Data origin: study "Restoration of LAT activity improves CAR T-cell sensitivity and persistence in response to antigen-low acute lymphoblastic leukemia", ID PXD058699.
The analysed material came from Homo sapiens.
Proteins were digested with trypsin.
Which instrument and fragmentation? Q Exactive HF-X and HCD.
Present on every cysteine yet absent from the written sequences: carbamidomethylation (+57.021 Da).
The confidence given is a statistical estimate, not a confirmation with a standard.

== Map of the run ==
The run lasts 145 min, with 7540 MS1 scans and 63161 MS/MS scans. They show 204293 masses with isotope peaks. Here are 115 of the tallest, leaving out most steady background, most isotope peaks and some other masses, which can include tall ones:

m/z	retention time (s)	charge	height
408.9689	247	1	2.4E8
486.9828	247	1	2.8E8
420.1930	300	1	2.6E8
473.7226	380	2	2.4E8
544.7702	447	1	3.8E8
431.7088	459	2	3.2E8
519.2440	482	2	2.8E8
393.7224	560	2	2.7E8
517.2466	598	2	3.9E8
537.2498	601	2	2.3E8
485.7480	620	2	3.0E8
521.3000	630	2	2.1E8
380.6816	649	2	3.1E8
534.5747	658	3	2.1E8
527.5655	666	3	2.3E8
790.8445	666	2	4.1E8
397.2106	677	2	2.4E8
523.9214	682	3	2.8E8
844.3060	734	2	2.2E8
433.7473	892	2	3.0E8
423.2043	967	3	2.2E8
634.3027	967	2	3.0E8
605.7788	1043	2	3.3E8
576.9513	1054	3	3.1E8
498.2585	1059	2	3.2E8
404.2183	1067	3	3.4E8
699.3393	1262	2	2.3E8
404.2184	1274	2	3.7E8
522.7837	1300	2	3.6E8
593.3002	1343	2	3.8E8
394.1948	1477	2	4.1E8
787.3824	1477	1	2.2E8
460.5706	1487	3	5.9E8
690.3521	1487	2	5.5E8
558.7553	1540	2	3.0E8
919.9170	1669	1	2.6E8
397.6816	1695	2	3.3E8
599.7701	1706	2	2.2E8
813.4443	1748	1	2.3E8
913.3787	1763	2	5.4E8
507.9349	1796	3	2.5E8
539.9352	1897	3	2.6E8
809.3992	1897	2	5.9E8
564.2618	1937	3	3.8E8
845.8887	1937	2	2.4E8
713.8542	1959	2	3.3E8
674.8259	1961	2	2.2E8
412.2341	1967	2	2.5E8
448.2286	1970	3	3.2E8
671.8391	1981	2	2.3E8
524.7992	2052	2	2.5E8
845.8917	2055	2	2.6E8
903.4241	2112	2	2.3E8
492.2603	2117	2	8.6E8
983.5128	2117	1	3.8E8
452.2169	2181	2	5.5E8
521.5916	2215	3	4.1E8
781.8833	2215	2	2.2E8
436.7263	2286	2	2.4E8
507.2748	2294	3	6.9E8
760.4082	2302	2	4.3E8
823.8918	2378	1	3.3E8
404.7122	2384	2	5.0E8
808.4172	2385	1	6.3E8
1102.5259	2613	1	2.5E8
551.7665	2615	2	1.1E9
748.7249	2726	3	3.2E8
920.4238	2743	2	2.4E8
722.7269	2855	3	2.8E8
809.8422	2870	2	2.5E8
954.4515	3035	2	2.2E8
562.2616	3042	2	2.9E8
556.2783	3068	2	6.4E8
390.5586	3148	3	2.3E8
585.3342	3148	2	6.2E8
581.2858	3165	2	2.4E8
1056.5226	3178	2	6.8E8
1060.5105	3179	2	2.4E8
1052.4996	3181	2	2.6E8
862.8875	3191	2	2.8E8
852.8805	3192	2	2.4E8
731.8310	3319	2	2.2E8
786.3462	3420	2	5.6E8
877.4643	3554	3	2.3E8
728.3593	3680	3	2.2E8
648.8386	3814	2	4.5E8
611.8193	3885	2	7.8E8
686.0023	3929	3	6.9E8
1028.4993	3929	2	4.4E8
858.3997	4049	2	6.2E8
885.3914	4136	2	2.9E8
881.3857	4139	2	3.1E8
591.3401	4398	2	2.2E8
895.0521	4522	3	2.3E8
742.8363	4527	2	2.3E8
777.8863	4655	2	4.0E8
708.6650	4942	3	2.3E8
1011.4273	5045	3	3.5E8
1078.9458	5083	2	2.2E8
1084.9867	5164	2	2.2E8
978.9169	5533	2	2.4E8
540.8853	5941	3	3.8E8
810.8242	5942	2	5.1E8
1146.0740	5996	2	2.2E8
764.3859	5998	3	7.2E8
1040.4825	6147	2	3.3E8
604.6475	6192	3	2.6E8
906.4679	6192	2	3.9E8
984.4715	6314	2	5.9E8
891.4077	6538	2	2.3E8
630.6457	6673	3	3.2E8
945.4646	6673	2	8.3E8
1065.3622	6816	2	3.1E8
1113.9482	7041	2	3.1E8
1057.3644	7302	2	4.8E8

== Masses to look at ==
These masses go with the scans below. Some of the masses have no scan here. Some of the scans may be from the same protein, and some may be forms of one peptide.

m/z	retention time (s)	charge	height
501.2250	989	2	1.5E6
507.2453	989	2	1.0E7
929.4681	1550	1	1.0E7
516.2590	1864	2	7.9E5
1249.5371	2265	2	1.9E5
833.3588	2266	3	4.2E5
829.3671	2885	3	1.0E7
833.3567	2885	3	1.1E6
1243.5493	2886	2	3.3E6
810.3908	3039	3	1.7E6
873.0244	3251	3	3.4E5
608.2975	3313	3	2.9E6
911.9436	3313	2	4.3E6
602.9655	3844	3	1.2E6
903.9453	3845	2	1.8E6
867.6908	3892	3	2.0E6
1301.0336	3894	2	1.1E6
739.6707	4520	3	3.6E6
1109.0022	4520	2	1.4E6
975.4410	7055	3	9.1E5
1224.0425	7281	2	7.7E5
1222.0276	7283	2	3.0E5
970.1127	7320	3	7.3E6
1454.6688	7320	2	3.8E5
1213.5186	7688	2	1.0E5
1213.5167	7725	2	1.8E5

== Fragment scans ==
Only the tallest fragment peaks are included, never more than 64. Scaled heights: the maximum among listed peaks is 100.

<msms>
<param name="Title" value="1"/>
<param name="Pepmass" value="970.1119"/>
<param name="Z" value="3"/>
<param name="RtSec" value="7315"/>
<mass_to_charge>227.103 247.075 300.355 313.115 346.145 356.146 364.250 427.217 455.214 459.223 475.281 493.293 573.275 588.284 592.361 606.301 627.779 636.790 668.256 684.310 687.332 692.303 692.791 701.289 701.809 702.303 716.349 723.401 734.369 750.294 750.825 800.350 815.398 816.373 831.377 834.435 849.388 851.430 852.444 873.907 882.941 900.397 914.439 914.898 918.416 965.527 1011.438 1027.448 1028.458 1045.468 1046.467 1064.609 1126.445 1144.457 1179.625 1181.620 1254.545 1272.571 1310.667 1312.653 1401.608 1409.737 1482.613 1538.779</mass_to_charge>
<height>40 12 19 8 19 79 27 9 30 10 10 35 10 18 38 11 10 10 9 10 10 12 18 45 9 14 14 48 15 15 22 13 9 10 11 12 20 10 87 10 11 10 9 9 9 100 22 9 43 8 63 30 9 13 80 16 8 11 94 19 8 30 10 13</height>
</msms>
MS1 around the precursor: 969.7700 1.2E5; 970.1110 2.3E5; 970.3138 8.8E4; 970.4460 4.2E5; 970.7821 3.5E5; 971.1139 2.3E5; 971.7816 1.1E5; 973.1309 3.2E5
Peak labels:
y3	364.250
y4	493.293
y5	592.361
y6	723.401
y7	852.444
y8	965.527
y10	1179.625
y11	1310.667
y12	1409.737
y13	1538.779
y15++	882.941
b5	606.301
b6	734.369
b7	849.388
b9	1144.457
b12++	750.294
y4-H2O	475.281
y7-H2O	834.435
b6-H2O	716.349
b7-H2O	831.377
b8-H3PO4	918.416
b9-H3PO4	1046.467
b9-H2O	1126.445
b11-H3PO4	1272.571
b11-H3PO4++	636.790
b12-H3PO4	1401.608
internal-PE	227.103
internal-MD	247.075
internal-VMD	346.145
internal-PEE	356.146
internal-PEEV	455.214
Best candidate: ESEK[Label:2H(4)]QQDS[Phospho]QPEEVMDVLEMVENVK[Label:2H(4)]
Confidence: 0.98
Protein: Pinin (PNN, Q9H307)

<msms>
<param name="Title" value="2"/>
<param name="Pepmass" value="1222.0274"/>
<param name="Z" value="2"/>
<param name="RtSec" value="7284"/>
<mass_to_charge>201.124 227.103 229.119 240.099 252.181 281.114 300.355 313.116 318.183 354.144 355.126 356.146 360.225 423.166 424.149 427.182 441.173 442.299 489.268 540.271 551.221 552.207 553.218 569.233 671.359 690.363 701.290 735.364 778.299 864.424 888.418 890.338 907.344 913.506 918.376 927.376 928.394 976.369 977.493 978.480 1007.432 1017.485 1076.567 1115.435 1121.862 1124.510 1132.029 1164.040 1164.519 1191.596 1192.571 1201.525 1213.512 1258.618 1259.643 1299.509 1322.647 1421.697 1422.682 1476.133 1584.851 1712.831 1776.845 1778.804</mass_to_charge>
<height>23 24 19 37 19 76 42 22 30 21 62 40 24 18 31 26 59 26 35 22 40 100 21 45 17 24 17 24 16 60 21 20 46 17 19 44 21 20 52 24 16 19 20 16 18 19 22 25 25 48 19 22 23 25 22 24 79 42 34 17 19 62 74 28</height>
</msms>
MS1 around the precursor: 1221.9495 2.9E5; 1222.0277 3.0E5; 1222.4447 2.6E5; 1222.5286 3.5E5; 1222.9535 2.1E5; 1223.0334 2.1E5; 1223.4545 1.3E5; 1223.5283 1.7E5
Peak labels:
y3	360.225
y4	489.268
y6	735.364
y7	864.424
y8	977.493
y9	1076.567
y10	1191.596
y11	1322.647
y12	1421.697
y15	1776.845
y8-CH4SO	913.506
b2-NH3	240.099
b3-H2O	354.144
b3-NH3	355.126
b4-H3PO4	441.173
b5-H3PO4	569.233
precursor-NH3++	1213.512
internal-PEE	356.146
Best candidate: QQDS[Phospho]QPEEVMDVLEM[Oxidation]VENVK
Confidence: 0.99
Protein: Pinin (PNN, Q9H307)

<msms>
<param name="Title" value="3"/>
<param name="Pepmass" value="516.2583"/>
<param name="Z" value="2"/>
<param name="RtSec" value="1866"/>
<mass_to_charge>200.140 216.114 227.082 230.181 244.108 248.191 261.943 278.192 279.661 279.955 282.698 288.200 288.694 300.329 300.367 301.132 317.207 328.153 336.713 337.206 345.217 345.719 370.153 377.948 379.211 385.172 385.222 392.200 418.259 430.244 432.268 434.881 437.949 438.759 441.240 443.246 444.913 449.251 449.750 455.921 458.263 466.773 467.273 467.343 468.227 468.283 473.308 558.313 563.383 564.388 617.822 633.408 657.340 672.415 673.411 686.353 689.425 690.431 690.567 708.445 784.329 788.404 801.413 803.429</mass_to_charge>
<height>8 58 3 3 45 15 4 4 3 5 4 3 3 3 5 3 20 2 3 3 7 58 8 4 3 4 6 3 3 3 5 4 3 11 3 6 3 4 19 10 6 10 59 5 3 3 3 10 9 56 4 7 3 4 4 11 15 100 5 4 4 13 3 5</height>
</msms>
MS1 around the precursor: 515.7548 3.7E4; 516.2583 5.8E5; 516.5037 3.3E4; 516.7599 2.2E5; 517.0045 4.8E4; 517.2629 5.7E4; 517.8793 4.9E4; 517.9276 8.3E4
Peak labels:
y2	248.191
y5	564.388
y5++	282.698
y7	788.404
b2	244.108
b3	301.132
b7	784.329
y2-H2O	230.181
y6-H3PO4	633.408
y6-H3PO4++	317.207
y7-H3PO4	690.431
y7-H3PO4++	345.719
y8-H3PO4++	438.759
b4-H3PO4	370.153
b7-H3PO4	686.353
b8-H3PO4++	392.200
a2	216.114
precursor-H3PO4++	467.273
Best candidate: GWGS[Phospho]PGR[Label:13C(6)]PK[Label:2H(4)]
Confidence: 0.99
Protein: Zinc finger SWIM domain-containing protein 8 (ZSWIM8, A7E2V4)

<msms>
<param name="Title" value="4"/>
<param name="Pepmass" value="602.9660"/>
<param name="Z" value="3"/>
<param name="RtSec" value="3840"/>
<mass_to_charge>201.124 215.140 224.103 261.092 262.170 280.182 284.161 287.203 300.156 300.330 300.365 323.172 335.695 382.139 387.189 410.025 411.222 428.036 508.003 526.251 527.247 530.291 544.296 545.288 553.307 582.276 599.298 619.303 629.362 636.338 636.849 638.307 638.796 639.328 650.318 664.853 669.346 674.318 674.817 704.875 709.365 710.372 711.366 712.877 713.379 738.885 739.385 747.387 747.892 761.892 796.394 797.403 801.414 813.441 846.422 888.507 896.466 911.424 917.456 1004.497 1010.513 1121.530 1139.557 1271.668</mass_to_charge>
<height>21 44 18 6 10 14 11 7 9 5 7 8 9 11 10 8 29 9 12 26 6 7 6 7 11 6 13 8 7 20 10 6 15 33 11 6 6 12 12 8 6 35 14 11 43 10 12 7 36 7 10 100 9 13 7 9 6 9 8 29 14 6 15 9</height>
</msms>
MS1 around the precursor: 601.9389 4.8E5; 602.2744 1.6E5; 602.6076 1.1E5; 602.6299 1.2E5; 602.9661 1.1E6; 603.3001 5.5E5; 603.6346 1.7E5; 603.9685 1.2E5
Peak labels:
y2	280.182
y3	411.222
y4	526.251
y5	639.328
y6	710.372
y7	797.403
y8	896.466
y9	1010.513
y10	1139.557
y11	1271.668
y11++	636.338
y12++	664.853
y13++	713.379
b2	215.140
b3	382.139
b8	911.424
y2-H2O	262.170
y13-NH3++	704.875
y14-H3PO4++	747.892
b3-H3PO4	284.161
b6-H2O	650.318
b8-H3PO4	813.441
internal-ME	261.092
internal-PGK[Label:2H(4)]	287.203
internal-ALD	300.156
internal-SALD	387.189
internal-PGK[Label:2H(4)]EN	530.291
Best candidate: TLS[Phospho]PGK[Label:2H(4)]ENVSALDMEK[Label:2H(4)]
Confidence: 0.99
Protein: Pinin (PNN, Q9H307)

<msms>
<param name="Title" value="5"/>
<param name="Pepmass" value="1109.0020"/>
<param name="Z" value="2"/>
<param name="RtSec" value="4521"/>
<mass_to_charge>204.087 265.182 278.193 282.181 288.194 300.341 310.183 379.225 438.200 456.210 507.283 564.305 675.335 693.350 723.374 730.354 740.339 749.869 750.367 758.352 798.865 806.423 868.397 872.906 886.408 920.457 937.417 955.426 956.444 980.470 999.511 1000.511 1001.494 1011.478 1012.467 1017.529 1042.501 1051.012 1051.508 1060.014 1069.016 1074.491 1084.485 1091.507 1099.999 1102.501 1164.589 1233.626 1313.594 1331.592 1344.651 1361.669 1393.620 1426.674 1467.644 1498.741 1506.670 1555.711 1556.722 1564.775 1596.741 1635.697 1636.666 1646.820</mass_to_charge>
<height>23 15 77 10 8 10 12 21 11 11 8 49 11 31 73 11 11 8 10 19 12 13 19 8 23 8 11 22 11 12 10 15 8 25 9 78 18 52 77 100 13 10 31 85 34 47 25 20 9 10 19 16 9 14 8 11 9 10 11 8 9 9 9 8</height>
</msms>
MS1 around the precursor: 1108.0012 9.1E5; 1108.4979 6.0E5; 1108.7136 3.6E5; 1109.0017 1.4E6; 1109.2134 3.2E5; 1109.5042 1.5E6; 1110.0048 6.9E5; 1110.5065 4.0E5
Peak labels:
y2	265.182
y3	379.225
y4	507.283
y5	564.305
y6	693.350
y7	806.423
y9	1017.529
y10	1164.589
y11	1331.592
y13	1596.741
y13++	798.865
b7	758.352
b8	886.408
y6-H2O	675.335
y9-H2O	999.511
y9-NH3	1000.511
y11-H3PO4	1233.626
y12-H3PO4	1361.669
y13-H3PO4	1498.741
y13-H3PO4++	749.869
y16-H2O++	956.444
b5-H2O	456.210
b7-H2O	740.339
b8-H2O	868.397
b9-H3PO4	955.426
b10-H3PO4	1102.501
b12-H3PO4	1313.594
b13-H3PO4	1426.674
b13-H2O	1506.670
b14-H3PO4	1555.711
b14-H2O	1635.697
b14-NH3	1636.666
a7	730.354
precursor-H3PO4++	1060.014
precursor-H2O++	1099.999
y13-H3PO4++ iso1	750.367
b14-H3PO4 iso1	1556.722
Best candidate: EASSVFHQS[Phospho]FPNIEGQNNK[Label:2H(4)]
Confidence: 0.99
Protein: DEP domain-containing protein 1A (DEPDC1, Q5TB30)

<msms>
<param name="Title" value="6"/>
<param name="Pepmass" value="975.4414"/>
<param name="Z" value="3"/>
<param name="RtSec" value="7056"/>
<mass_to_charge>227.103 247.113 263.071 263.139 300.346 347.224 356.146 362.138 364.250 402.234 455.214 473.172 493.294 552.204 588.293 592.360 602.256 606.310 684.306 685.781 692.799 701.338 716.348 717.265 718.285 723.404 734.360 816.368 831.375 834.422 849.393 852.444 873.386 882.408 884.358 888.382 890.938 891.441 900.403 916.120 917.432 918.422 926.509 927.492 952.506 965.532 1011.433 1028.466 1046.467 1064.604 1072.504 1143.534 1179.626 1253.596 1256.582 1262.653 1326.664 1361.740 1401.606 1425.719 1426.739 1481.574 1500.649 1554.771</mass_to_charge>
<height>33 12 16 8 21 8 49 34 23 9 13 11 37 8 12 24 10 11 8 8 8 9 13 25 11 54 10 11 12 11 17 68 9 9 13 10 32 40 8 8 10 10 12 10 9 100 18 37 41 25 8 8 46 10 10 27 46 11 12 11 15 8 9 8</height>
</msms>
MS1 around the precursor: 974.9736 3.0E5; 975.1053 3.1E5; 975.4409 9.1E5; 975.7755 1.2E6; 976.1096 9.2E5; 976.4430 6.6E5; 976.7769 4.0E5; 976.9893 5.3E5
Compared with scan 1, the neutral mass is about 15.99 Da heavier. The peaks in common include that scan's b7, y3, y4, y5, y6, y7, y8 and y10. Shifted by that mass, divided by the ion's charge: that scan's y11 to 1326.664, y12 to 1425.719, y13 to 1554.771, y15++ to 890.938.
Peak labels:
y3	364.250
y4	493.294
y5	592.360
y6	723.404
y7	852.444
y8	965.532
y9	1064.604
y10	1179.626
y11	1326.664
y12	1425.719
y13	1554.771
y15++	890.938
b5	606.310
b6	734.360
b7	849.393
b11++	685.781
y3-NH3	347.224
y12-CH4SO	1361.740
b5-H2O	588.293
b6-H2O	716.348
b7-H2O	831.375
b8-H3PO4	918.422
b9-H3PO4	1046.467
b10-H3PO4	1143.534
b12-H3PO4	1401.606
b12-H2O	1481.574
internal-PE	227.103
internal-VM[Oxidation]	247.113
internal-M[Oxidation]D	263.071
internal-PEE	356.146
internal-VM[Oxidation]D	362.138
internal-PEEV	455.214
y15++ iso1	891.441
Best candidate: ESEK[Label:2H(4)]QQDS[Phospho]QPEEVM[Oxidation]DVLEMVENVK[Label:2H(4)]
Confidence: 0.99
Protein: Pinin (PNN, Q9H307)

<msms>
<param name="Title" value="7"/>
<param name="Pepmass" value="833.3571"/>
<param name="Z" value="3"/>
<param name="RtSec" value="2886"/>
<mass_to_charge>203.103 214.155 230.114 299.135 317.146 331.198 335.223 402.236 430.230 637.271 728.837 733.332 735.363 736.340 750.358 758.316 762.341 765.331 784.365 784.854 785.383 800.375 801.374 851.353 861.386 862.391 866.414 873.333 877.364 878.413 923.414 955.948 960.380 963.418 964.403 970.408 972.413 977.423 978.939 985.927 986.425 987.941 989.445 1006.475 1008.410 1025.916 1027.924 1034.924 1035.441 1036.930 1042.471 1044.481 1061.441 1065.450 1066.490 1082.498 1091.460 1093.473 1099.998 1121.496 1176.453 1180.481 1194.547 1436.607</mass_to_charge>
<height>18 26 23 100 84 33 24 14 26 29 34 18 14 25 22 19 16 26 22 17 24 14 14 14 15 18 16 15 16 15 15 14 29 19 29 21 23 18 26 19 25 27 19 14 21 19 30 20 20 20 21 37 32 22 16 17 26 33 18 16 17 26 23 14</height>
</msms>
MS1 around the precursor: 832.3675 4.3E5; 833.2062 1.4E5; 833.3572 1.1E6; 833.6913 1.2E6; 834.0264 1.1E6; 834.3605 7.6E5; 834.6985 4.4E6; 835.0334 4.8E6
Peak labels:
y3	331.198
y6	758.316
y7	873.333
y8	960.380
y10	1176.453
y17++	970.408
y18++	1034.924
y19++	1091.460
b3	317.146
b4	430.230
b7	801.374
b9	1066.490
b11	1194.547
y8-H3PO4	862.391
y18-H3PO4++	985.927
y18-H2O++	1025.916
y19-H3PO4++	1042.471
b3-H2O	299.135
b19-H3PO4++	1035.441
a4	402.236
y18-H3PO4++ iso1	986.425
Best candidate: STQIENQHQGAQDTSDLM[Oxidation]S[Phospho]PSK
Confidence: 0.95
Protein: Integrator complex subunit 10 (INTS10, Q9NVR2)

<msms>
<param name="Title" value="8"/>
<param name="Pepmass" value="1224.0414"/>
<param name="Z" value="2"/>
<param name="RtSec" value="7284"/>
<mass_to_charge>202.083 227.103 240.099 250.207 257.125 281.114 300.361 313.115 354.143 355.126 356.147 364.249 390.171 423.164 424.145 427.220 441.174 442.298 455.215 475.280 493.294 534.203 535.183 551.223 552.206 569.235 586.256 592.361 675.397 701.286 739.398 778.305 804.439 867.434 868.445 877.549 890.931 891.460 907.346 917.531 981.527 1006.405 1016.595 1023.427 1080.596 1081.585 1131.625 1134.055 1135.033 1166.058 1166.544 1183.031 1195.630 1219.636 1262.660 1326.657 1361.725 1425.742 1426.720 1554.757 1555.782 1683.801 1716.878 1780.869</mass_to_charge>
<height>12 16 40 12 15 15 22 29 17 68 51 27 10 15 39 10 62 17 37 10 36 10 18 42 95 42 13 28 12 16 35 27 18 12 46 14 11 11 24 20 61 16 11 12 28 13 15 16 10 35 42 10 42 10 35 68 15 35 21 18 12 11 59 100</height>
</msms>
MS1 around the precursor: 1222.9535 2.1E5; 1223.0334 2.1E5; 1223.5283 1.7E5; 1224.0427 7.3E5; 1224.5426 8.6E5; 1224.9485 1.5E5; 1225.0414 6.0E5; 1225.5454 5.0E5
Compared with scan 2, the neutral mass is about 4.03 Da heavier. Moved by the same mass: scan 2's y3 to 364.249, y4 to 493.294, y6 to 739.398, y7 to 868.445, y8 to 981.527.
Peak labels:
y2	250.207
y3	364.249
y4	493.294
y5	592.361
y6	739.398
y7	868.445
y8	981.527
y9	1080.596
y10	1195.630
y11	1326.657
y12	1425.742
y13	1554.757
y14	1683.801
y15	1780.869
y15++	890.931
b2	257.125
y4-H2O	475.280
y6-CH4SO	675.397
y7-CH4SO	804.439
y8-CH4SO	917.531
y9-CH4SO	1016.595
y10-CH4SO	1131.625
y11-CH4SO	1262.660
y12-CH4SO	1361.725
y15-CH4SO	1716.878
b2-NH3	240.099
b3-H2O	354.143
b3-NH3	355.126
b4-H3PO4	441.174
b5-H3PO4	569.235
b9-H3PO4	1023.427
internal-PE	227.103
internal-PEE	356.147
internal-LEM[Oxidation]	390.171
internal-PEEV	455.215
internal-PEEVM	586.256
internal-PEEVMD	701.286
Best candidate: QQDS[Phospho]QPEEVMDVLEM[Oxidation]VENVK[Label:2H(4)]
Confidence: 0.99
Protein: Pinin (PNN, Q9H307)

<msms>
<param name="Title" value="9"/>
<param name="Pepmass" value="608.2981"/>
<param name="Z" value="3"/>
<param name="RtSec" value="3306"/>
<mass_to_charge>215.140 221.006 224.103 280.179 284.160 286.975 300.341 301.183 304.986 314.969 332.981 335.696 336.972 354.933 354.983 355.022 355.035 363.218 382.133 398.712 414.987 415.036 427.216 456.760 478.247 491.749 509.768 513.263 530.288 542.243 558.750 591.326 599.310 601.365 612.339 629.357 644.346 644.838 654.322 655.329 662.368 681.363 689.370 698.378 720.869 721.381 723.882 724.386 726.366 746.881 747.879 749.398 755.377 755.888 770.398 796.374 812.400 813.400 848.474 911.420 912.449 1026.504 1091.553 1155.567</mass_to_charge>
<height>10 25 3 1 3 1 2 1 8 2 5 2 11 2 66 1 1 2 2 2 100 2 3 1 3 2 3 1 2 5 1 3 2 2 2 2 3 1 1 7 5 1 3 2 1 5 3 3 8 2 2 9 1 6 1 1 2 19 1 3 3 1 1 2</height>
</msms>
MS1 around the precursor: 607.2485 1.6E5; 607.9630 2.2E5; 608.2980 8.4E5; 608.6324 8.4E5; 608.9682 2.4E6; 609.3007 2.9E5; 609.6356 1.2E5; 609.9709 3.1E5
Against scan 4, this peptide measures about 16.00 Da heavier. Shared peaks include that scan's b2, b3, b8 and y2. Shifted by that mass: scan 4's y3 to 427.216, y4 to 542.243, y5 to 655.329, y6 to 726.366, y7 to 813.400.
Peak labels:
y2	280.179
y3	427.216
y4	542.243
y5	655.329
y6	726.366
y7	813.400
y8	912.449
y9	1026.504
y10	1155.567
y11++	644.346
y13++	721.381
b2	215.140
b3	382.133
b8	911.420
y3-CH4SO	363.218
y4-CH4SO	478.247
y5-CH4SO	591.326
y6-CH4SO	662.368
y7-CH4SO	749.398
y7-NH3	796.374
y8-CH4SO	848.474
y10-CH4SO	1091.553
y11-CH4SO++	612.339
y14-H3PO4++	755.888
b3-H3PO4	284.160
b9-H3PO4++	456.760
internal-PGK[Label:2H(4)]EN	530.288
internal-PGK[Label:2H(4)]ENV	629.357
Best candidate: TLS[Phospho]PGK[Label:2H(4)]ENVSALDM[Oxidation]EK[Label:2H(4)]
Confidence: 0.99
Protein: Pinin (PNN, Q9H307)

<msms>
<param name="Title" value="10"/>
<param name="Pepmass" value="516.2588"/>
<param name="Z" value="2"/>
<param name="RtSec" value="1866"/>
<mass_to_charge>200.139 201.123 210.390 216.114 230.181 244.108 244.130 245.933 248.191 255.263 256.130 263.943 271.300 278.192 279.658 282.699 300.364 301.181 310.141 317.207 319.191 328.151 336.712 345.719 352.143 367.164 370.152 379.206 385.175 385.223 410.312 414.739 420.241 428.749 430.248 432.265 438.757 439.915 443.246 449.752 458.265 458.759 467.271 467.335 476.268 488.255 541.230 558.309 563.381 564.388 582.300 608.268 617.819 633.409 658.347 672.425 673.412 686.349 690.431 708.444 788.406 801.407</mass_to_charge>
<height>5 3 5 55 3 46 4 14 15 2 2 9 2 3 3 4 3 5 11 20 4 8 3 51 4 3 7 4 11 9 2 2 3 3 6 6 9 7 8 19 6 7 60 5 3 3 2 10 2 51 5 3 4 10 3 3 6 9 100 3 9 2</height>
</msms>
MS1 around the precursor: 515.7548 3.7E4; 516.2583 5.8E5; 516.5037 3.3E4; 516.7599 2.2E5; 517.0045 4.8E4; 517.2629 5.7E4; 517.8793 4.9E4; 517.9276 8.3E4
The same precursor as scan 3 and at about the same time. The peaks in common include that scan's b2, y2, y5, y5++ and y7.
Peak labels:
y2	248.191
y3	410.312
y4	467.335
y5	564.388
y5++	282.699
y7	788.406
b2	244.108
y2-H2O	230.181
y6-H3PO4	633.409
y6-H3PO4++	317.207
y7-H3PO4	690.431
y7-H3PO4++	345.719
y8-H3PO4++	438.757
b4-H3PO4	370.152
b7-H3PO4	686.349
a2	216.114
precursor-H3PO4++	467.271
Best candidate: GWGS[Phospho]PGR[Label:13C(6)]PK[Label:2H(4)]
Confidence: 0.99
Protein: Zinc finger SWIM domain-containing protein 8 (ZSWIM8, A7E2V4)

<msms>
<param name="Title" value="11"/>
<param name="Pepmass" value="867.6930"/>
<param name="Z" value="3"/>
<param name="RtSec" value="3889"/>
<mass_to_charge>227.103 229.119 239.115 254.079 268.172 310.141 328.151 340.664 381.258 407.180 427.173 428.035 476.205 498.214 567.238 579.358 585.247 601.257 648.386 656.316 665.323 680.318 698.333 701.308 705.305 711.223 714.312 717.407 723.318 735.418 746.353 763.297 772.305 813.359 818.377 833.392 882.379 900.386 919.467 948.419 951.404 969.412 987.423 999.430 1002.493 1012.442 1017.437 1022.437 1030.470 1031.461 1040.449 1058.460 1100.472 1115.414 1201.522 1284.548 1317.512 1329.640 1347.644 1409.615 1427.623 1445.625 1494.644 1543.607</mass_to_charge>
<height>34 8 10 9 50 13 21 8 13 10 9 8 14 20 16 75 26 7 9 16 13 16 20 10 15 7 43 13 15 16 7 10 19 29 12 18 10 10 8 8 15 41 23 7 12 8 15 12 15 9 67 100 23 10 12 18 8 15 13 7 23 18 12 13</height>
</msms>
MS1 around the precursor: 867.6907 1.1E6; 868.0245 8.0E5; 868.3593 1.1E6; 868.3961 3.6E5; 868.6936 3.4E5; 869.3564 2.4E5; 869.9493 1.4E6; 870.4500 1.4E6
Peak labels:
y2	268.172
y3	381.258
y5	579.358
y6	746.353
y7	833.392
y8	948.419
y9	1115.414
y11	1317.512
y13	1543.607
y13++	772.305
b2	239.115
b4	427.173
b5	498.214
b6	585.247
b7	698.333
b8	813.359
b8++	407.180
b9	900.386
b10	987.423
b11	1058.460
b13	1284.548
y6-H3PO4	648.386
y7-H3PO4	735.418
y9-H3PO4	1017.437
y13-H3PO4	1445.625
y13-H3PO4++	723.318
y13-H2O++	763.297
b6-H2O	567.238
b7-H2O	680.318
b7-H2O++	340.664
b9-H2O	882.379
b10-H2O	969.412
b11-H2O	1040.449
a11	1030.470
internal-PE	227.103
internal-ID	229.119
internal-PET-H2O	310.141
internal-PET	328.151
internal-PETTS[Phospho]D	711.223
Best candidate: HTGMASIDSSAPETTS[Phospho]DSS[Phospho]PTLSR[Label:13C(6)]
Confidence: 0.98
Protein: Zinc finger SWIM domain-containing protein 8 (ZSWIM8, A7E2V4)

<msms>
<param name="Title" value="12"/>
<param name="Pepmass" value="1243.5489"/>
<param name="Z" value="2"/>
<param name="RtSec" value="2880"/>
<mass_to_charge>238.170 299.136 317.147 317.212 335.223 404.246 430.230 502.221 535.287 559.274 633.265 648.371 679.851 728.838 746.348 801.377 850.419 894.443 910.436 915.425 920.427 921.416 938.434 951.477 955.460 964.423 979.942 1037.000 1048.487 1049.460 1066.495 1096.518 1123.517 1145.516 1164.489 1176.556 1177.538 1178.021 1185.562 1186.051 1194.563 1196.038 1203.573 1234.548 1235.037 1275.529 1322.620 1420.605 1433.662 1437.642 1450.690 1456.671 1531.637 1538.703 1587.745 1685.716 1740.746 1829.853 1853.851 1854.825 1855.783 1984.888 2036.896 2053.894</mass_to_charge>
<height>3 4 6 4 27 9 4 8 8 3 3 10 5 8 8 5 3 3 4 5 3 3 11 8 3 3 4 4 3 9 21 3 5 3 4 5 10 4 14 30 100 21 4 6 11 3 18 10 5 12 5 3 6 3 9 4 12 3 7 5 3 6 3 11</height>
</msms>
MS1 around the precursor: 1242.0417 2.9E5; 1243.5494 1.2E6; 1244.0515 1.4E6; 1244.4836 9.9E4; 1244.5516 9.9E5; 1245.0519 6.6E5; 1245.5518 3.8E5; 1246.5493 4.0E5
Compared with scan 7, this peptide measures about 11.97 Da lighter. Shared peaks include that scan's b3, b4, b7, b9 and b11. Shifted by that mass, divided by the ion's charge: scan 7's y6 to 746.348, y10 to 1164.489, y17++ to 964.423.
Peak labels:
y2	238.170
y3	335.223
y4	502.221
y5	633.265
y6	746.348
y9	1049.460
y10	1164.489
y13	1420.605
y15	1685.716
y17++	964.423
b3	317.147
b4	430.230
b5	559.274
b7	801.377
b8	938.434
b9	1066.495
b10	1123.517
b11	1194.563
b12	1322.620
b13	1437.642
b14	1538.703
b16	1740.746
b17	1853.851
b18	1984.888
y3-H2O	317.212
y4-H3PO4	404.246
y5-H3PO4	535.287
y6-H3PO4	648.371
y8-H3PO4	850.419
y9-H3PO4	951.477
y11-NH3	1275.529
y14-H3PO4	1450.690
y14-NH3	1531.637
y15-H3PO4	1587.745
y17-H3PO4	1829.853
y17-H3PO4++	915.425
y18-H3PO4++	979.942
b3-H2O	299.136
b8-H2O	920.427
b8-NH3	921.416
b9-H2O	1048.487
b11-H2O	1176.556
b11-NH3	1177.538
b19-H3PO4	2053.894
a8	910.436
precursor-H2O++	1234.548
precursor-NH3++	1235.037
Best candidate: STQIENQHQGAQDTSDLMS[Phospho]PSK[Label:2H(4)]
Confidence: 0.99
Protein: Integrator complex subunit 10 (INTS10, Q9NVR2)

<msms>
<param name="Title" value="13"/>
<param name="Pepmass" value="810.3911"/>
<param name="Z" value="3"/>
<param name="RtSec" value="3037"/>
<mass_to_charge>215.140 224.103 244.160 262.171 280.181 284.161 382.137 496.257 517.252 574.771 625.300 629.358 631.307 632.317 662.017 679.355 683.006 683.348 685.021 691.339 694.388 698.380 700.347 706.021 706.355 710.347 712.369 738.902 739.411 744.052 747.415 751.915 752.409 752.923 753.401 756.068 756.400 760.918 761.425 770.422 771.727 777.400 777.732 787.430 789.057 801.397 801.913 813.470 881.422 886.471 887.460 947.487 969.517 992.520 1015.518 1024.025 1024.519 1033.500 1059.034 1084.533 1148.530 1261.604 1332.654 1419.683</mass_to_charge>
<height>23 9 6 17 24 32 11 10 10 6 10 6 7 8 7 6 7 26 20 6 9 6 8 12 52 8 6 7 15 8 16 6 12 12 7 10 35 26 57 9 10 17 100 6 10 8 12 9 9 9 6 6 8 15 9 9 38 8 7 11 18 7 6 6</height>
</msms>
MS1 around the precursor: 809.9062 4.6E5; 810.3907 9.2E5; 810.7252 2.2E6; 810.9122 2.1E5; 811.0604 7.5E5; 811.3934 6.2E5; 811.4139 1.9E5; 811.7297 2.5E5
Against scan 9, the neutral mass is about 606.28 Da heavier. The peaks in common include scan 9's b2, b3 and y2. Moved by the same mass: that scan's y3 to 1033.500 (y8 here), y4 to 1148.530 (y9 here), y5 to 1261.604 (y10 here), y6 to 1332.654 (y11 here), y7 to 1419.683 (y12 here).
Peak labels:
y2	280.181
y4	496.257
y5	625.300
y7	886.471
y8	1033.500
y8++	517.252
y9	1148.530
y9++	574.771
y10	1261.604
y10++	631.307
y11	1332.654
y12	1419.683
y12++	710.347
y15++	881.422
y16++	947.487
y18++	1024.519
y18+++	683.348
b2	215.140
b3	382.137
y2-H2O	262.171
y6-H2O	739.411
y9-CH4SO	1084.533
y18-CH4SO++	992.520
y18-H2O++	1015.518
y19-H3PO4++	1059.034
b3-H3PO4	284.161
b12-H2O++	632.317
precursor-H3PO4+++	777.732
precursor-CH4SO+++	789.057
internal-PGK[Label:2H(4)]ENV	629.358
Best candidate: TLS[Phospho]PGK[Label:2H(4)]ENVSALDM[Oxidation]EK[Label:2H(4)]ESEEK[Label:2H(4)]
Confidence: 0.99
Protein: Pinin (PNN, Q9H307)

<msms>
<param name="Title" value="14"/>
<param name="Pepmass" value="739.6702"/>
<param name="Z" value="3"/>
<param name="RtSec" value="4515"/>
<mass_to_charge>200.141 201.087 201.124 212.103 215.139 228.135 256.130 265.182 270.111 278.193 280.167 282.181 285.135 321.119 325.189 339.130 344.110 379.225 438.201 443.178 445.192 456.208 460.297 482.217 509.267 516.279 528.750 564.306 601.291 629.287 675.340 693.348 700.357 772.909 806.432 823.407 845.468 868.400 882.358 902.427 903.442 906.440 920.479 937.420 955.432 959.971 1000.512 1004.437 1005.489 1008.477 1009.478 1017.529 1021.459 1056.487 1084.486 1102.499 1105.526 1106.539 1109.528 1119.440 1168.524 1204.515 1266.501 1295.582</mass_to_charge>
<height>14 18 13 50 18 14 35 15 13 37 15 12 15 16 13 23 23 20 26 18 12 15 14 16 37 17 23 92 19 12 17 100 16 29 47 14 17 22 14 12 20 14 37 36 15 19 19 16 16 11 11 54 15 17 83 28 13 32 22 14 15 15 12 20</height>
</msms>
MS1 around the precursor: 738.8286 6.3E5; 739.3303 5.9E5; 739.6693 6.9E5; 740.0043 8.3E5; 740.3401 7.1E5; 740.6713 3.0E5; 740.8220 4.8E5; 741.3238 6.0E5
Same neutral mass as scan 5, in a different charge state and at about the same time. The peaks in common include scan 5's y2, y3, y5, y6, y7 and y9.
Peak labels:
y2	265.182
y3	379.225
y5	564.306
y6	693.348
y7	806.432
y8	920.479
y9	1017.529
y9++	509.267
b2	201.087
y6-H2O	675.340
y8-NH3	903.442
y14-H3PO4++	823.407
y17-H3PO4++	959.971
b3-H2O	270.111
b5-H2O	456.208
b8-H2O	868.400
b9-H3PO4	955.432
b10-H3PO4	1102.499
internal-NI-CO	200.141
internal-PN	212.103
internal-NI	228.135
internal-FH	285.135
internal-PNI	325.189
Best candidate: EASSVFHQS[Phospho]FPNIEGQNNK[Label:2H(4)]
Confidence: 0.65
Other candidates: EASS[Phospho]VFHQSFPNIEGQNNK[Label:2H(4)] [0.20]; EAS[Phospho]SVFHQSFPNIEGQNNK[Label:2H(4)] [0.15]
Protein: DEP domain-containing protein 1A (DEPDC1, Q5TB30)

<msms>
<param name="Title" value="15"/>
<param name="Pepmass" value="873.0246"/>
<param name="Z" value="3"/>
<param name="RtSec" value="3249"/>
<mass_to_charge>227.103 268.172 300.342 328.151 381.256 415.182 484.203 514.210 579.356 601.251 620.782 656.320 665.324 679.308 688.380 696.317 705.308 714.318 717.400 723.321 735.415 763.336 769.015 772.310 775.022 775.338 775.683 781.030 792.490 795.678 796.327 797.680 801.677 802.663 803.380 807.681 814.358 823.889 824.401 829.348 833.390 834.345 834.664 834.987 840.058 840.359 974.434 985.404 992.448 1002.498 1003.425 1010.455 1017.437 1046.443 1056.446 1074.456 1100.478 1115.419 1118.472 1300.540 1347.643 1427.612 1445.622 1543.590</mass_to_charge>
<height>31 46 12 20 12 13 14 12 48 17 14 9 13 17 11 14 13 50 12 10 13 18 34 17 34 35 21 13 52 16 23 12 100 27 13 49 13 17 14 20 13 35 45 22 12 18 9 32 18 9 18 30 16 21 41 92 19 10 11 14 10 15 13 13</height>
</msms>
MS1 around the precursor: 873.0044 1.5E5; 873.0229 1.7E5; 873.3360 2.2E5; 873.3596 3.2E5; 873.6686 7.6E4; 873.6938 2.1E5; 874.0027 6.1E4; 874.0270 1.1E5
Against scan 11, the neutral mass is about 15.99 Da heavier. Recurring here: scan 11's y2, y3, y5, y7, y9, y13 and y13++. Shifted by that mass, divided by the ion's charge: scan 11's b5 to 514.210, b6 to 601.251, b7 to 714.318, b8 to 829.348, b8++ to 415.182.
Peak labels:
y2	268.172
y3	381.256
y5	579.356
y7	833.390
y9	1115.419
y13	1543.590
y13++	772.310
b5	514.210
b6	601.251
b7	714.318
b8	829.348
b8++	415.182
b10	1003.425
b11	1074.456
b13	1300.540
y7-H3PO4	735.415
y9-H3PO4	1017.437
y10-H3PO4	1118.472
y13-H3PO4	1445.622
y13-H3PO4++	723.321
b7-H2O	696.317
b10-H2O	985.404
b11-CH4SO	1010.455
b11-H2O	1056.446
precursor-H3PO4+++	840.359
internal-PET	328.151
Best candidate: HTGM[Oxidation]ASIDSSAPETTS[Phospho]DSS[Phospho]PTLSR[Label:13C(6)]
Confidence: 0.75
Other candidates: HTGM[Oxidation]ASIDSSAPETTS[Phospho]DS[Phospho]SPTLSR[Label:13C(6)] [0.25]
Protein: Zinc finger SWIM domain-containing protein 8 (ZSWIM8, A7E2V4)

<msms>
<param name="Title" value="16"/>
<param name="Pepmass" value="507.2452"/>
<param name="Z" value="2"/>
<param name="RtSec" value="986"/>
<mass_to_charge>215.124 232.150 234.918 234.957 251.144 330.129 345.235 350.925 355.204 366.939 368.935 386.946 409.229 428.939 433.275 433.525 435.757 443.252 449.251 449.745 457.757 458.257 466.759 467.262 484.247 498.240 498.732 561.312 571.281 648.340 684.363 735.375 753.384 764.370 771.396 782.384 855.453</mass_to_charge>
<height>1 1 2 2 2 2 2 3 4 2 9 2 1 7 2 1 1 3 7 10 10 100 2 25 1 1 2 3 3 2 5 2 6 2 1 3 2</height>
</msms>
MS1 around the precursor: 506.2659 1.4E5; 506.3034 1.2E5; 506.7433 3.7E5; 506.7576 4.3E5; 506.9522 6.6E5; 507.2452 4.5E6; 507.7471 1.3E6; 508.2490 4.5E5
Peak labels:
y3	355.204
y4	484.247
y5	571.281
y6	684.363
b2	330.129
y2-NH3	251.144
y7-H3PO4	753.384
b2-H3PO4	232.150
b3-H3PO4	345.235
b5-H3PO4	561.312
b6-H3PO4	648.340
b7-H3PO4	735.375
precursor-H3PO4++	458.257
precursor-H2O++	498.240
precursor-NH3++	498.732
Best candidate: R[Label:13C(6)]S[Phospho]ISESSR[Label:13C(6)]
Confidence: 0.99
Protein: Pinin (PNN, Q9H307)

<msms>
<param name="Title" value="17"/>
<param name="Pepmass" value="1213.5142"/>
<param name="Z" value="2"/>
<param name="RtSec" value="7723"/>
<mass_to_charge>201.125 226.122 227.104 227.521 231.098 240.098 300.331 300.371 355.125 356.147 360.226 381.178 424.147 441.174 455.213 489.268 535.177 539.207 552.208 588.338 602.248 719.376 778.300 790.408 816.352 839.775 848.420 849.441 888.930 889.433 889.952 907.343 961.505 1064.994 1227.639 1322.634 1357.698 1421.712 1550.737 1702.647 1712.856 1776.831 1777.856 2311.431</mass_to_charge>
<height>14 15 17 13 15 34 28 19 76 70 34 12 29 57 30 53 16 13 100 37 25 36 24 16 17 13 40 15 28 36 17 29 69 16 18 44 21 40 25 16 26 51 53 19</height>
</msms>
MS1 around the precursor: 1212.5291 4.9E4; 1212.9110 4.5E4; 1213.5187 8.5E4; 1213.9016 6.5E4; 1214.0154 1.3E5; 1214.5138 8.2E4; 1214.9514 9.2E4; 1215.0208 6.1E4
Against scan 2, the neutral mass is about 17.03 Da lighter. Shared peaks include scan 2's y3, y4, y11, y12 and y15.
Peak labels:
y3	360.226
y4	489.268
y5	588.338
y6	719.376
y7	848.420
y8	961.505
y11	1322.634
y12	1421.712
y13	1550.737
y15	1776.831
y15++	888.930
b2	240.098
b3	355.125
y12-CH4SO	1357.698
b4-H3PO4	424.147
b5-H3PO4	552.208
b7-H3PO4	778.300
b8-H3PO4	907.343
internal-PE	227.104
internal-PEE	356.147
internal-PEEV	455.213
internal-PEEVM[Oxidation]	602.248
y15++ iso1	889.433
Best candidate: [Gln->pyro-Glu]-QQDS[Phospho]QPEEVM[Oxidation]DVLEMVENVK
Confidence: 0.99
Protein: Pinin (PNN, Q9H307)

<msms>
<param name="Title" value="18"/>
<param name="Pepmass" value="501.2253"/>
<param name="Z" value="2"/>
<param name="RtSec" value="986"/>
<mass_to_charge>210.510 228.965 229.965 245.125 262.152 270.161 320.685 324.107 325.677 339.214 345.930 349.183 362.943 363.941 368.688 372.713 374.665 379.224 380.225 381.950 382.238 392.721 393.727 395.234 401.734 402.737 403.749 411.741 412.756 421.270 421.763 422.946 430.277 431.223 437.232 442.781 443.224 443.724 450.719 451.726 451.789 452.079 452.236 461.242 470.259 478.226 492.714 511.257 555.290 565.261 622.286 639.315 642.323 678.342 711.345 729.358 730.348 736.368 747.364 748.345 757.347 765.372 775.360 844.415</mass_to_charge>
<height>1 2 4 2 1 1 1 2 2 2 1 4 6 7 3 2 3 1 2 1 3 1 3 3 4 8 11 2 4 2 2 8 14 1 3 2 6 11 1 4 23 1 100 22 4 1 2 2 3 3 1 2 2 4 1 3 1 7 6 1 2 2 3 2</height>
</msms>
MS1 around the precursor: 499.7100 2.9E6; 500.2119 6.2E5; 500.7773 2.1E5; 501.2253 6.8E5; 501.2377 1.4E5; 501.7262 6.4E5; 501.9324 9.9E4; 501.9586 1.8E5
Peak labels:
y2	262.152
y3	349.183
y4	478.226
y5	565.261
y6	678.342
b2	324.107
y2-NH3	245.125
y7-H3PO4	747.364
b3-H3PO4	339.214
b5-H3PO4	555.290
b6-H3PO4	642.323
b7-H3PO4	729.358
precursor-H3PO4++	452.236
precursor-NH3++	492.714
Best candidate: RS[Phospho]ISESSR
Confidence: 0.99
Protein: Pinin (PNN, Q9H307)

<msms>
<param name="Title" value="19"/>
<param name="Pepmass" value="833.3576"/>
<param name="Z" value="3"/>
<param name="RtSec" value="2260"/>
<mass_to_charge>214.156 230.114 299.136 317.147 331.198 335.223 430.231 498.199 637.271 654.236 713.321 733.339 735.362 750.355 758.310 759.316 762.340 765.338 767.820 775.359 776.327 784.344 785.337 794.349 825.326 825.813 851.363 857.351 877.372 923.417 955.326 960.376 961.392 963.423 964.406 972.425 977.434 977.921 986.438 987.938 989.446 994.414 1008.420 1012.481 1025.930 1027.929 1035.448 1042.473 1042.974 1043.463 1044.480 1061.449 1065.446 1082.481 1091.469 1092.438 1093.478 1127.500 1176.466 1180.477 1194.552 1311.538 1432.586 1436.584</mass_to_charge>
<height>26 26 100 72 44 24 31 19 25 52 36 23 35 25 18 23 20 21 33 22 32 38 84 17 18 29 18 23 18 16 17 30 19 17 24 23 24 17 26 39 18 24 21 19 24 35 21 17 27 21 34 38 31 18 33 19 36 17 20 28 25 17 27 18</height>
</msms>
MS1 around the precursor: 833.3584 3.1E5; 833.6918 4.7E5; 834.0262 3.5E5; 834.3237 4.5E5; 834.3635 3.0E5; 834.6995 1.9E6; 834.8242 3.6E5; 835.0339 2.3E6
Same precursor as scan 7, but 10 min earlier. Shared peaks include scan 7's b3, b4, b11, y3, y6, y8, y10 and y19++.
Peak labels:
y3	331.198
y4	498.199
y6	758.310
y8	960.376
y10	1176.466
y13	1432.586
y19++	1091.469
b3	317.147
b4	430.231
b11	1194.552
y7-H3PO4	775.359
y17-H2O++	961.392
y19-H3PO4++	1042.473
b3-H2O	299.136
b7-NH3	784.344
b19-H3PO4++	1035.448
b21-H3PO4++	1127.500
y19-H3PO4++ iso1	1042.974
Best candidate: STQIENQHQGAQDTSDLM[Oxidation]S[Phospho]PSK
Confidence: 0.98
Protein: Integrator complex subunit 10 (INTS10, Q9NVR2)

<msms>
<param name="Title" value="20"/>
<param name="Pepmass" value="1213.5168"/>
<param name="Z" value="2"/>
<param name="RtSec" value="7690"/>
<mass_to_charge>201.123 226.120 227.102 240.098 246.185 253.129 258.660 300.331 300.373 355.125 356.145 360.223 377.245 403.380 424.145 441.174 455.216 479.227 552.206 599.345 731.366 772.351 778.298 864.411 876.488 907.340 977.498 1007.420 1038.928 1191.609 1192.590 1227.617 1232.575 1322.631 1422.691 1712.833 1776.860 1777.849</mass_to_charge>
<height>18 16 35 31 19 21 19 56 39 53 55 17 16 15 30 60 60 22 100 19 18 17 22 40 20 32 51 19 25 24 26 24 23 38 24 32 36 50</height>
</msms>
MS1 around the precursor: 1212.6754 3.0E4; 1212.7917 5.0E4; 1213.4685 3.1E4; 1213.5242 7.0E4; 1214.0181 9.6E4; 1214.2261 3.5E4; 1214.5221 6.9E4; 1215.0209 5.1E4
Same precursor as scan 17. A modification may sit on another residue here, which would move the fragments between the two sites. The peaks in common include that scan's b2, b3, y3, y11 and y15.
Peak labels:
y2	246.185
y3	360.223
y7	864.411
y8	977.498
y10	1191.609
y11	1322.631
y15	1776.860
b2	240.098
b3	355.125
y15-CH4SO	1712.833
b4-H3PO4	424.145
b5-H3PO4	552.206
b7-H3PO4	778.298
b8-H3PO4	907.340
internal-QP	226.120
internal-PE	227.102
internal-PEE	356.145
internal-PEEV	455.216
y15 iso1	1777.849
Best candidate: [Gln->pyro-Glu]-QQDS[Phospho]QPEEVMDVLEM[Oxidation]VENVK
Confidence: 0.99
Protein: Pinin (PNN, Q9H307)

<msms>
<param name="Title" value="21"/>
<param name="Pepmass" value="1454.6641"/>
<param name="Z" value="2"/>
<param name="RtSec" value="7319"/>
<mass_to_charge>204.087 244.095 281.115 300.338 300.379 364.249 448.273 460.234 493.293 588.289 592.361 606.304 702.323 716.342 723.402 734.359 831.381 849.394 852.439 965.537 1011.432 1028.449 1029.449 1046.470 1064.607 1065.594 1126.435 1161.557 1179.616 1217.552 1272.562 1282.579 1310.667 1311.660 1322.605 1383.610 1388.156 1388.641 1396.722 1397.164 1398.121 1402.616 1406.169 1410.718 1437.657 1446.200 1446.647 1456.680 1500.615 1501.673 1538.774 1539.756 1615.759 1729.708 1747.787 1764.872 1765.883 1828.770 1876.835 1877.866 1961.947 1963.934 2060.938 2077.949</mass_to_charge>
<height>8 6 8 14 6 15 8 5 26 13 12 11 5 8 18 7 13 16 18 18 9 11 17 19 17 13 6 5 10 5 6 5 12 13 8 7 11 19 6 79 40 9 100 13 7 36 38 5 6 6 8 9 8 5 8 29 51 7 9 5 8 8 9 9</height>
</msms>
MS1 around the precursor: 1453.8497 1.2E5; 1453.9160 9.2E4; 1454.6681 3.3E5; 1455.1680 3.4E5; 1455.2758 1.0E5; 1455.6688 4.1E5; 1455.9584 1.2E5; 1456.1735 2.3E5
Same neutral mass as scan 1, at another charge and at about the same time. Shared peaks include that scan's y4, y5, y6, y7, y8, y10, y11 and y13.
Peak labels:
y3	364.249
y4	493.293
y5	592.361
y6	723.402
y7	852.439
y8	965.537
y9	1064.607
y10	1179.616
y11	1310.667
y13	1538.774
y15	1764.872
b5	606.304
b6	734.359
b7	849.394
b14	1729.708
y17-H3PO4	1961.947
b4-H2O	460.234
b5-H2O	588.289
b7-H2O	831.381
b9-H3PO4	1046.470
b9-H2O	1126.435
b11-H3PO4	1272.562
y11 iso1	1311.660
y15 iso1	1765.883
Best candidate: ESEK[Label:2H(4)]QQDS[Phospho]QPEEVMDVLEMVENVK[Label:2H(4)]
Confidence: 0.99
Protein: Pinin (PNN, Q9H307)

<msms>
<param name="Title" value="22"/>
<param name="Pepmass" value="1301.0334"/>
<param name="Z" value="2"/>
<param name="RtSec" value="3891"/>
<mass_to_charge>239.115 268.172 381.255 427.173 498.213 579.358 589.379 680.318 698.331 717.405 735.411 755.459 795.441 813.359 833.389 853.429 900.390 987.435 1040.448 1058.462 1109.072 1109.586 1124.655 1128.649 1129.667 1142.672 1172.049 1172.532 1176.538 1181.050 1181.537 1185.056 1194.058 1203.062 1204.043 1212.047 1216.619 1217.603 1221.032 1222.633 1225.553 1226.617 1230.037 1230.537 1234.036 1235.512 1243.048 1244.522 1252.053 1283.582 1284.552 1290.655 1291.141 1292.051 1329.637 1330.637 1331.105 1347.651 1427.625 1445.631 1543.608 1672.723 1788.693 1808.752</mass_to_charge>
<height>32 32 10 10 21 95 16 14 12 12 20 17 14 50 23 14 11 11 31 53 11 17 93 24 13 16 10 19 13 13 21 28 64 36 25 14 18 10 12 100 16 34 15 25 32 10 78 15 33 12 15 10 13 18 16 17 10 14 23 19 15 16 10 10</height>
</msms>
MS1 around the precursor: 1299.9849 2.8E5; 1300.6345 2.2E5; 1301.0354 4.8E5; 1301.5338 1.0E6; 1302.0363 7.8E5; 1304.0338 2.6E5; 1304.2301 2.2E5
Peak labels:
y2	268.172
y3	381.255
y5	579.358
y7	833.389
y13	1543.608
b2	239.115
b4	427.173
b5	498.213
b7	698.331
b8	813.359
b9	900.390
b11	1058.462
b13	1284.552
y7-H3PO4	735.411
y13-H3PO4	1445.631
b7-H2O	680.318
b11-H2O	1040.448
precursor-H3PO4++	1252.053
Best candidate: HTGMASIDSSAPETTS[Phospho]DSS[Phospho]PTLSR[Label:13C(6)]
Confidence: 0.35
Other candidates: HTGMASIDSSAPETT[Phospho]SDSS[Phospho]PTLSR[Label:13C(6)] [0.30]; HTGMASIDSSAPET[Phospho]TSDSS[Phospho]PTLSR[Label:13C(6)] [0.20]
Protein: Zinc finger SWIM domain-containing protein 8 (ZSWIM8, A7E2V4)

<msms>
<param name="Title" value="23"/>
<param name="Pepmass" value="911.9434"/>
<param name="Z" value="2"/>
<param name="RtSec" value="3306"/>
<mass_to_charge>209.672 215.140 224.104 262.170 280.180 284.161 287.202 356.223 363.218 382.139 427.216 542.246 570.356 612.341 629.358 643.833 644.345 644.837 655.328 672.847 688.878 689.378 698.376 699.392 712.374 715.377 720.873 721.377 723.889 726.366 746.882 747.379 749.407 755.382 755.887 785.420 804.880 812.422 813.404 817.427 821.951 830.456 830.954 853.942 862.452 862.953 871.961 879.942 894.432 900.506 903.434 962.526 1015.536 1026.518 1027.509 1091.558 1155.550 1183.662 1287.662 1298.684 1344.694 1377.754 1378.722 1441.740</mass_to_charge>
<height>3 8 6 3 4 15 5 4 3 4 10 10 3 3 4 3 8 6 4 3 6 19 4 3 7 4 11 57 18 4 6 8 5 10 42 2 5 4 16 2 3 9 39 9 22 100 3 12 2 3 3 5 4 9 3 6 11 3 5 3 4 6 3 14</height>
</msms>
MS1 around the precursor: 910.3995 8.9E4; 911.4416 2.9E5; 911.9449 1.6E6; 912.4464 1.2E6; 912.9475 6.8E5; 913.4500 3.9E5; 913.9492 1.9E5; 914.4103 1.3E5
The same neutral mass as scan 9, in a different charge state and at about the same time. Shared peaks include that scan's y4, y5, y6, y7, y9, y10, y11++ and y13++.
Peak labels:
y2	280.180
y3	427.216
y4	542.246
y5	655.328
y6	726.366
y7	813.404
y9	1026.518
y10	1155.550
y11	1287.662
y11++	644.345
y12	1344.694
y12++	672.847
y13	1441.740
y13++	721.377
y14++	804.880
b2	215.140
b3	382.139
y2-H2O	262.170
y3-CH4SO	363.218
y10-CH4SO	1091.558
y11-CH4SO++	612.341
y13-CH4SO	1377.754
y13-CH4SO++	689.378
y13-H2O++	712.374
y14-H3PO4++	755.887
y15-H3PO4++	812.422
b3-H3PO4	284.161
b6-H3PO4	570.356
b7-H3PO4	699.392
b12-H3PO4	1183.662
b13-H3PO4	1298.684
precursor-H3PO4++	862.953
precursor-CH4SO++	879.942
precursor-NH3++	903.434
internal-PGK[Label:2H(4)]	287.202
internal-PGK[Label:2H(4)]ENV	629.358
Best candidate: TLS[Phospho]PGK[Label:2H(4)]ENVSALDM[Oxidation]EK[Label:2H(4)]
Confidence: 0.99
Protein: Pinin (PNN, Q9H307)

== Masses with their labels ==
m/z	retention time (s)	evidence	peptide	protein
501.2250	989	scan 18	RS[Phospho]ISESSR	PNN
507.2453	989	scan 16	R[Label:13C(6)]S[Phospho]ISESSR[Label:13C(6)]	PNN
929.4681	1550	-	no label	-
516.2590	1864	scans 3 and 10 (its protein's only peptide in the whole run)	GWGS[Phospho]PGR[Label:13C(6)]PK[Label:2H(4)]	ZSWIM8 (rests on one peptide)
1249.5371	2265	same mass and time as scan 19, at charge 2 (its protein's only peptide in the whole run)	STQIENQHQGAQDTSDLM[Oxidation]S[Phospho]PSK	INTS10 (rests on one peptide)
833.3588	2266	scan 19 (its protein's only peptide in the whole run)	STQIENQHQGAQDTSDLM[Oxidation]S[Phospho]PSK	INTS10 (rests on one peptide)
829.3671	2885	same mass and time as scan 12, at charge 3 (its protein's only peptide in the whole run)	STQIENQHQGAQDTSDLMS[Phospho]PSK[Label:2H(4)]	INTS10 (rests on one peptide)
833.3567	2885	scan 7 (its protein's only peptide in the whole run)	STQIENQHQGAQDTSDLM[Oxidation]S[Phospho]PSK	INTS10 (rests on one peptide)
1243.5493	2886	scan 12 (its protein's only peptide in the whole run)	STQIENQHQGAQDTSDLMS[Phospho]PSK[Label:2H(4)]	INTS10 (rests on one peptide)
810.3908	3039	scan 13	TLS[Phospho]PGK[Label:2H(4)]ENVSALDM[Oxidation]EK[Label:2H(4)]ESEEK[Label:2H(4)]	PNN
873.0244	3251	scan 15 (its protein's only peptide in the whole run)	HTGM[Oxidation]ASIDSSAPETTS[Phospho]DSS[Phospho]PTLSR[Label:13C(6)] (site uncertain)	ZSWIM8 (rests on one peptide)
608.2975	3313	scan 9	TLS[Phospho]PGK[Label:2H(4)]ENVSALDM[Oxidation]EK[Label:2H(4)]	PNN
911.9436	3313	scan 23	TLS[Phospho]PGK[Label:2H(4)]ENVSALDM[Oxidation]EK[Label:2H(4)]	PNN
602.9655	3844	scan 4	TLS[Phospho]PGK[Label:2H(4)]ENVSALDMEK[Label:2H(4)]	PNN
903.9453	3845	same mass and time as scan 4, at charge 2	TLS[Phospho]PGK[Label:2H(4)]ENVSALDMEK[Label:2H(4)]	PNN
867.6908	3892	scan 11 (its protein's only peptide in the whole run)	HTGMASIDSSAPETTS[Phospho]DSS[Phospho]PTLSR[Label:13C(6)]	ZSWIM8 (rests on one peptide)
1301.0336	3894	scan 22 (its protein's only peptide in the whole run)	HTGMASIDSSAPETTS[Phospho]DSS[Phospho]PTLSR[Label:13C(6)] (site uncertain)	ZSWIM8 (rests on one peptide)
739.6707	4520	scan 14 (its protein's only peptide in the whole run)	EASSVFHQS[Phospho]FPNIEGQNNK[Label:2H(4)] (site uncertain)	DEPDC1 (rests on one peptide)
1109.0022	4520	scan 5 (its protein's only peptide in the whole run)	EASSVFHQS[Phospho]FPNIEGQNNK[Label:2H(4)]	DEPDC1 (rests on one peptide)
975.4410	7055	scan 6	ESEK[Label:2H(4)]QQDS[Phospho]QPEEVM[Oxidation]DVLEMVENVK[Label:2H(4)]	PNN
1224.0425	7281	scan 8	QQDS[Phospho]QPEEVMDVLEM[Oxidation]VENVK[Label:2H(4)]	PNN
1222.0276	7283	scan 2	QQDS[Phospho]QPEEVMDVLEM[Oxidation]VENVK	PNN
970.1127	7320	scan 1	ESEK[Label:2H(4)]QQDS[Phospho]QPEEVMDVLEMVENVK[Label:2H(4)]	PNN
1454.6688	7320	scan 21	ESEK[Label:2H(4)]QQDS[Phospho]QPEEVMDVLEMVENVK[Label:2H(4)]	PNN
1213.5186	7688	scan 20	[Gln->pyro-Glu]-QQDS[Phospho]QPEEVMDVLEM[Oxidation]VENVK	PNN
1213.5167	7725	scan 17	[Gln->pyro-Glu]-QQDS[Phospho]QPEEVM[Oxidation]DVLEMVENVK	PNN

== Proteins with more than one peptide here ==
- Scans 1, 2, 4, 6, 8, 9, 13, 16, 17, 18, 20, 21 and 23: 5 peptides of Pinin (PNN, Q9H307). These scans cover residues 374-397, 441-461 and 689-696 of its 717 residues.
- Scans 3, 10, 11, 15 and 22: 2 peptides of Zinc finger SWIM domain-containing protein 8 (ZSWIM8, A7E2V4). These scans cover residues 1127-1135 and 1138-1161 of its 1837 residues.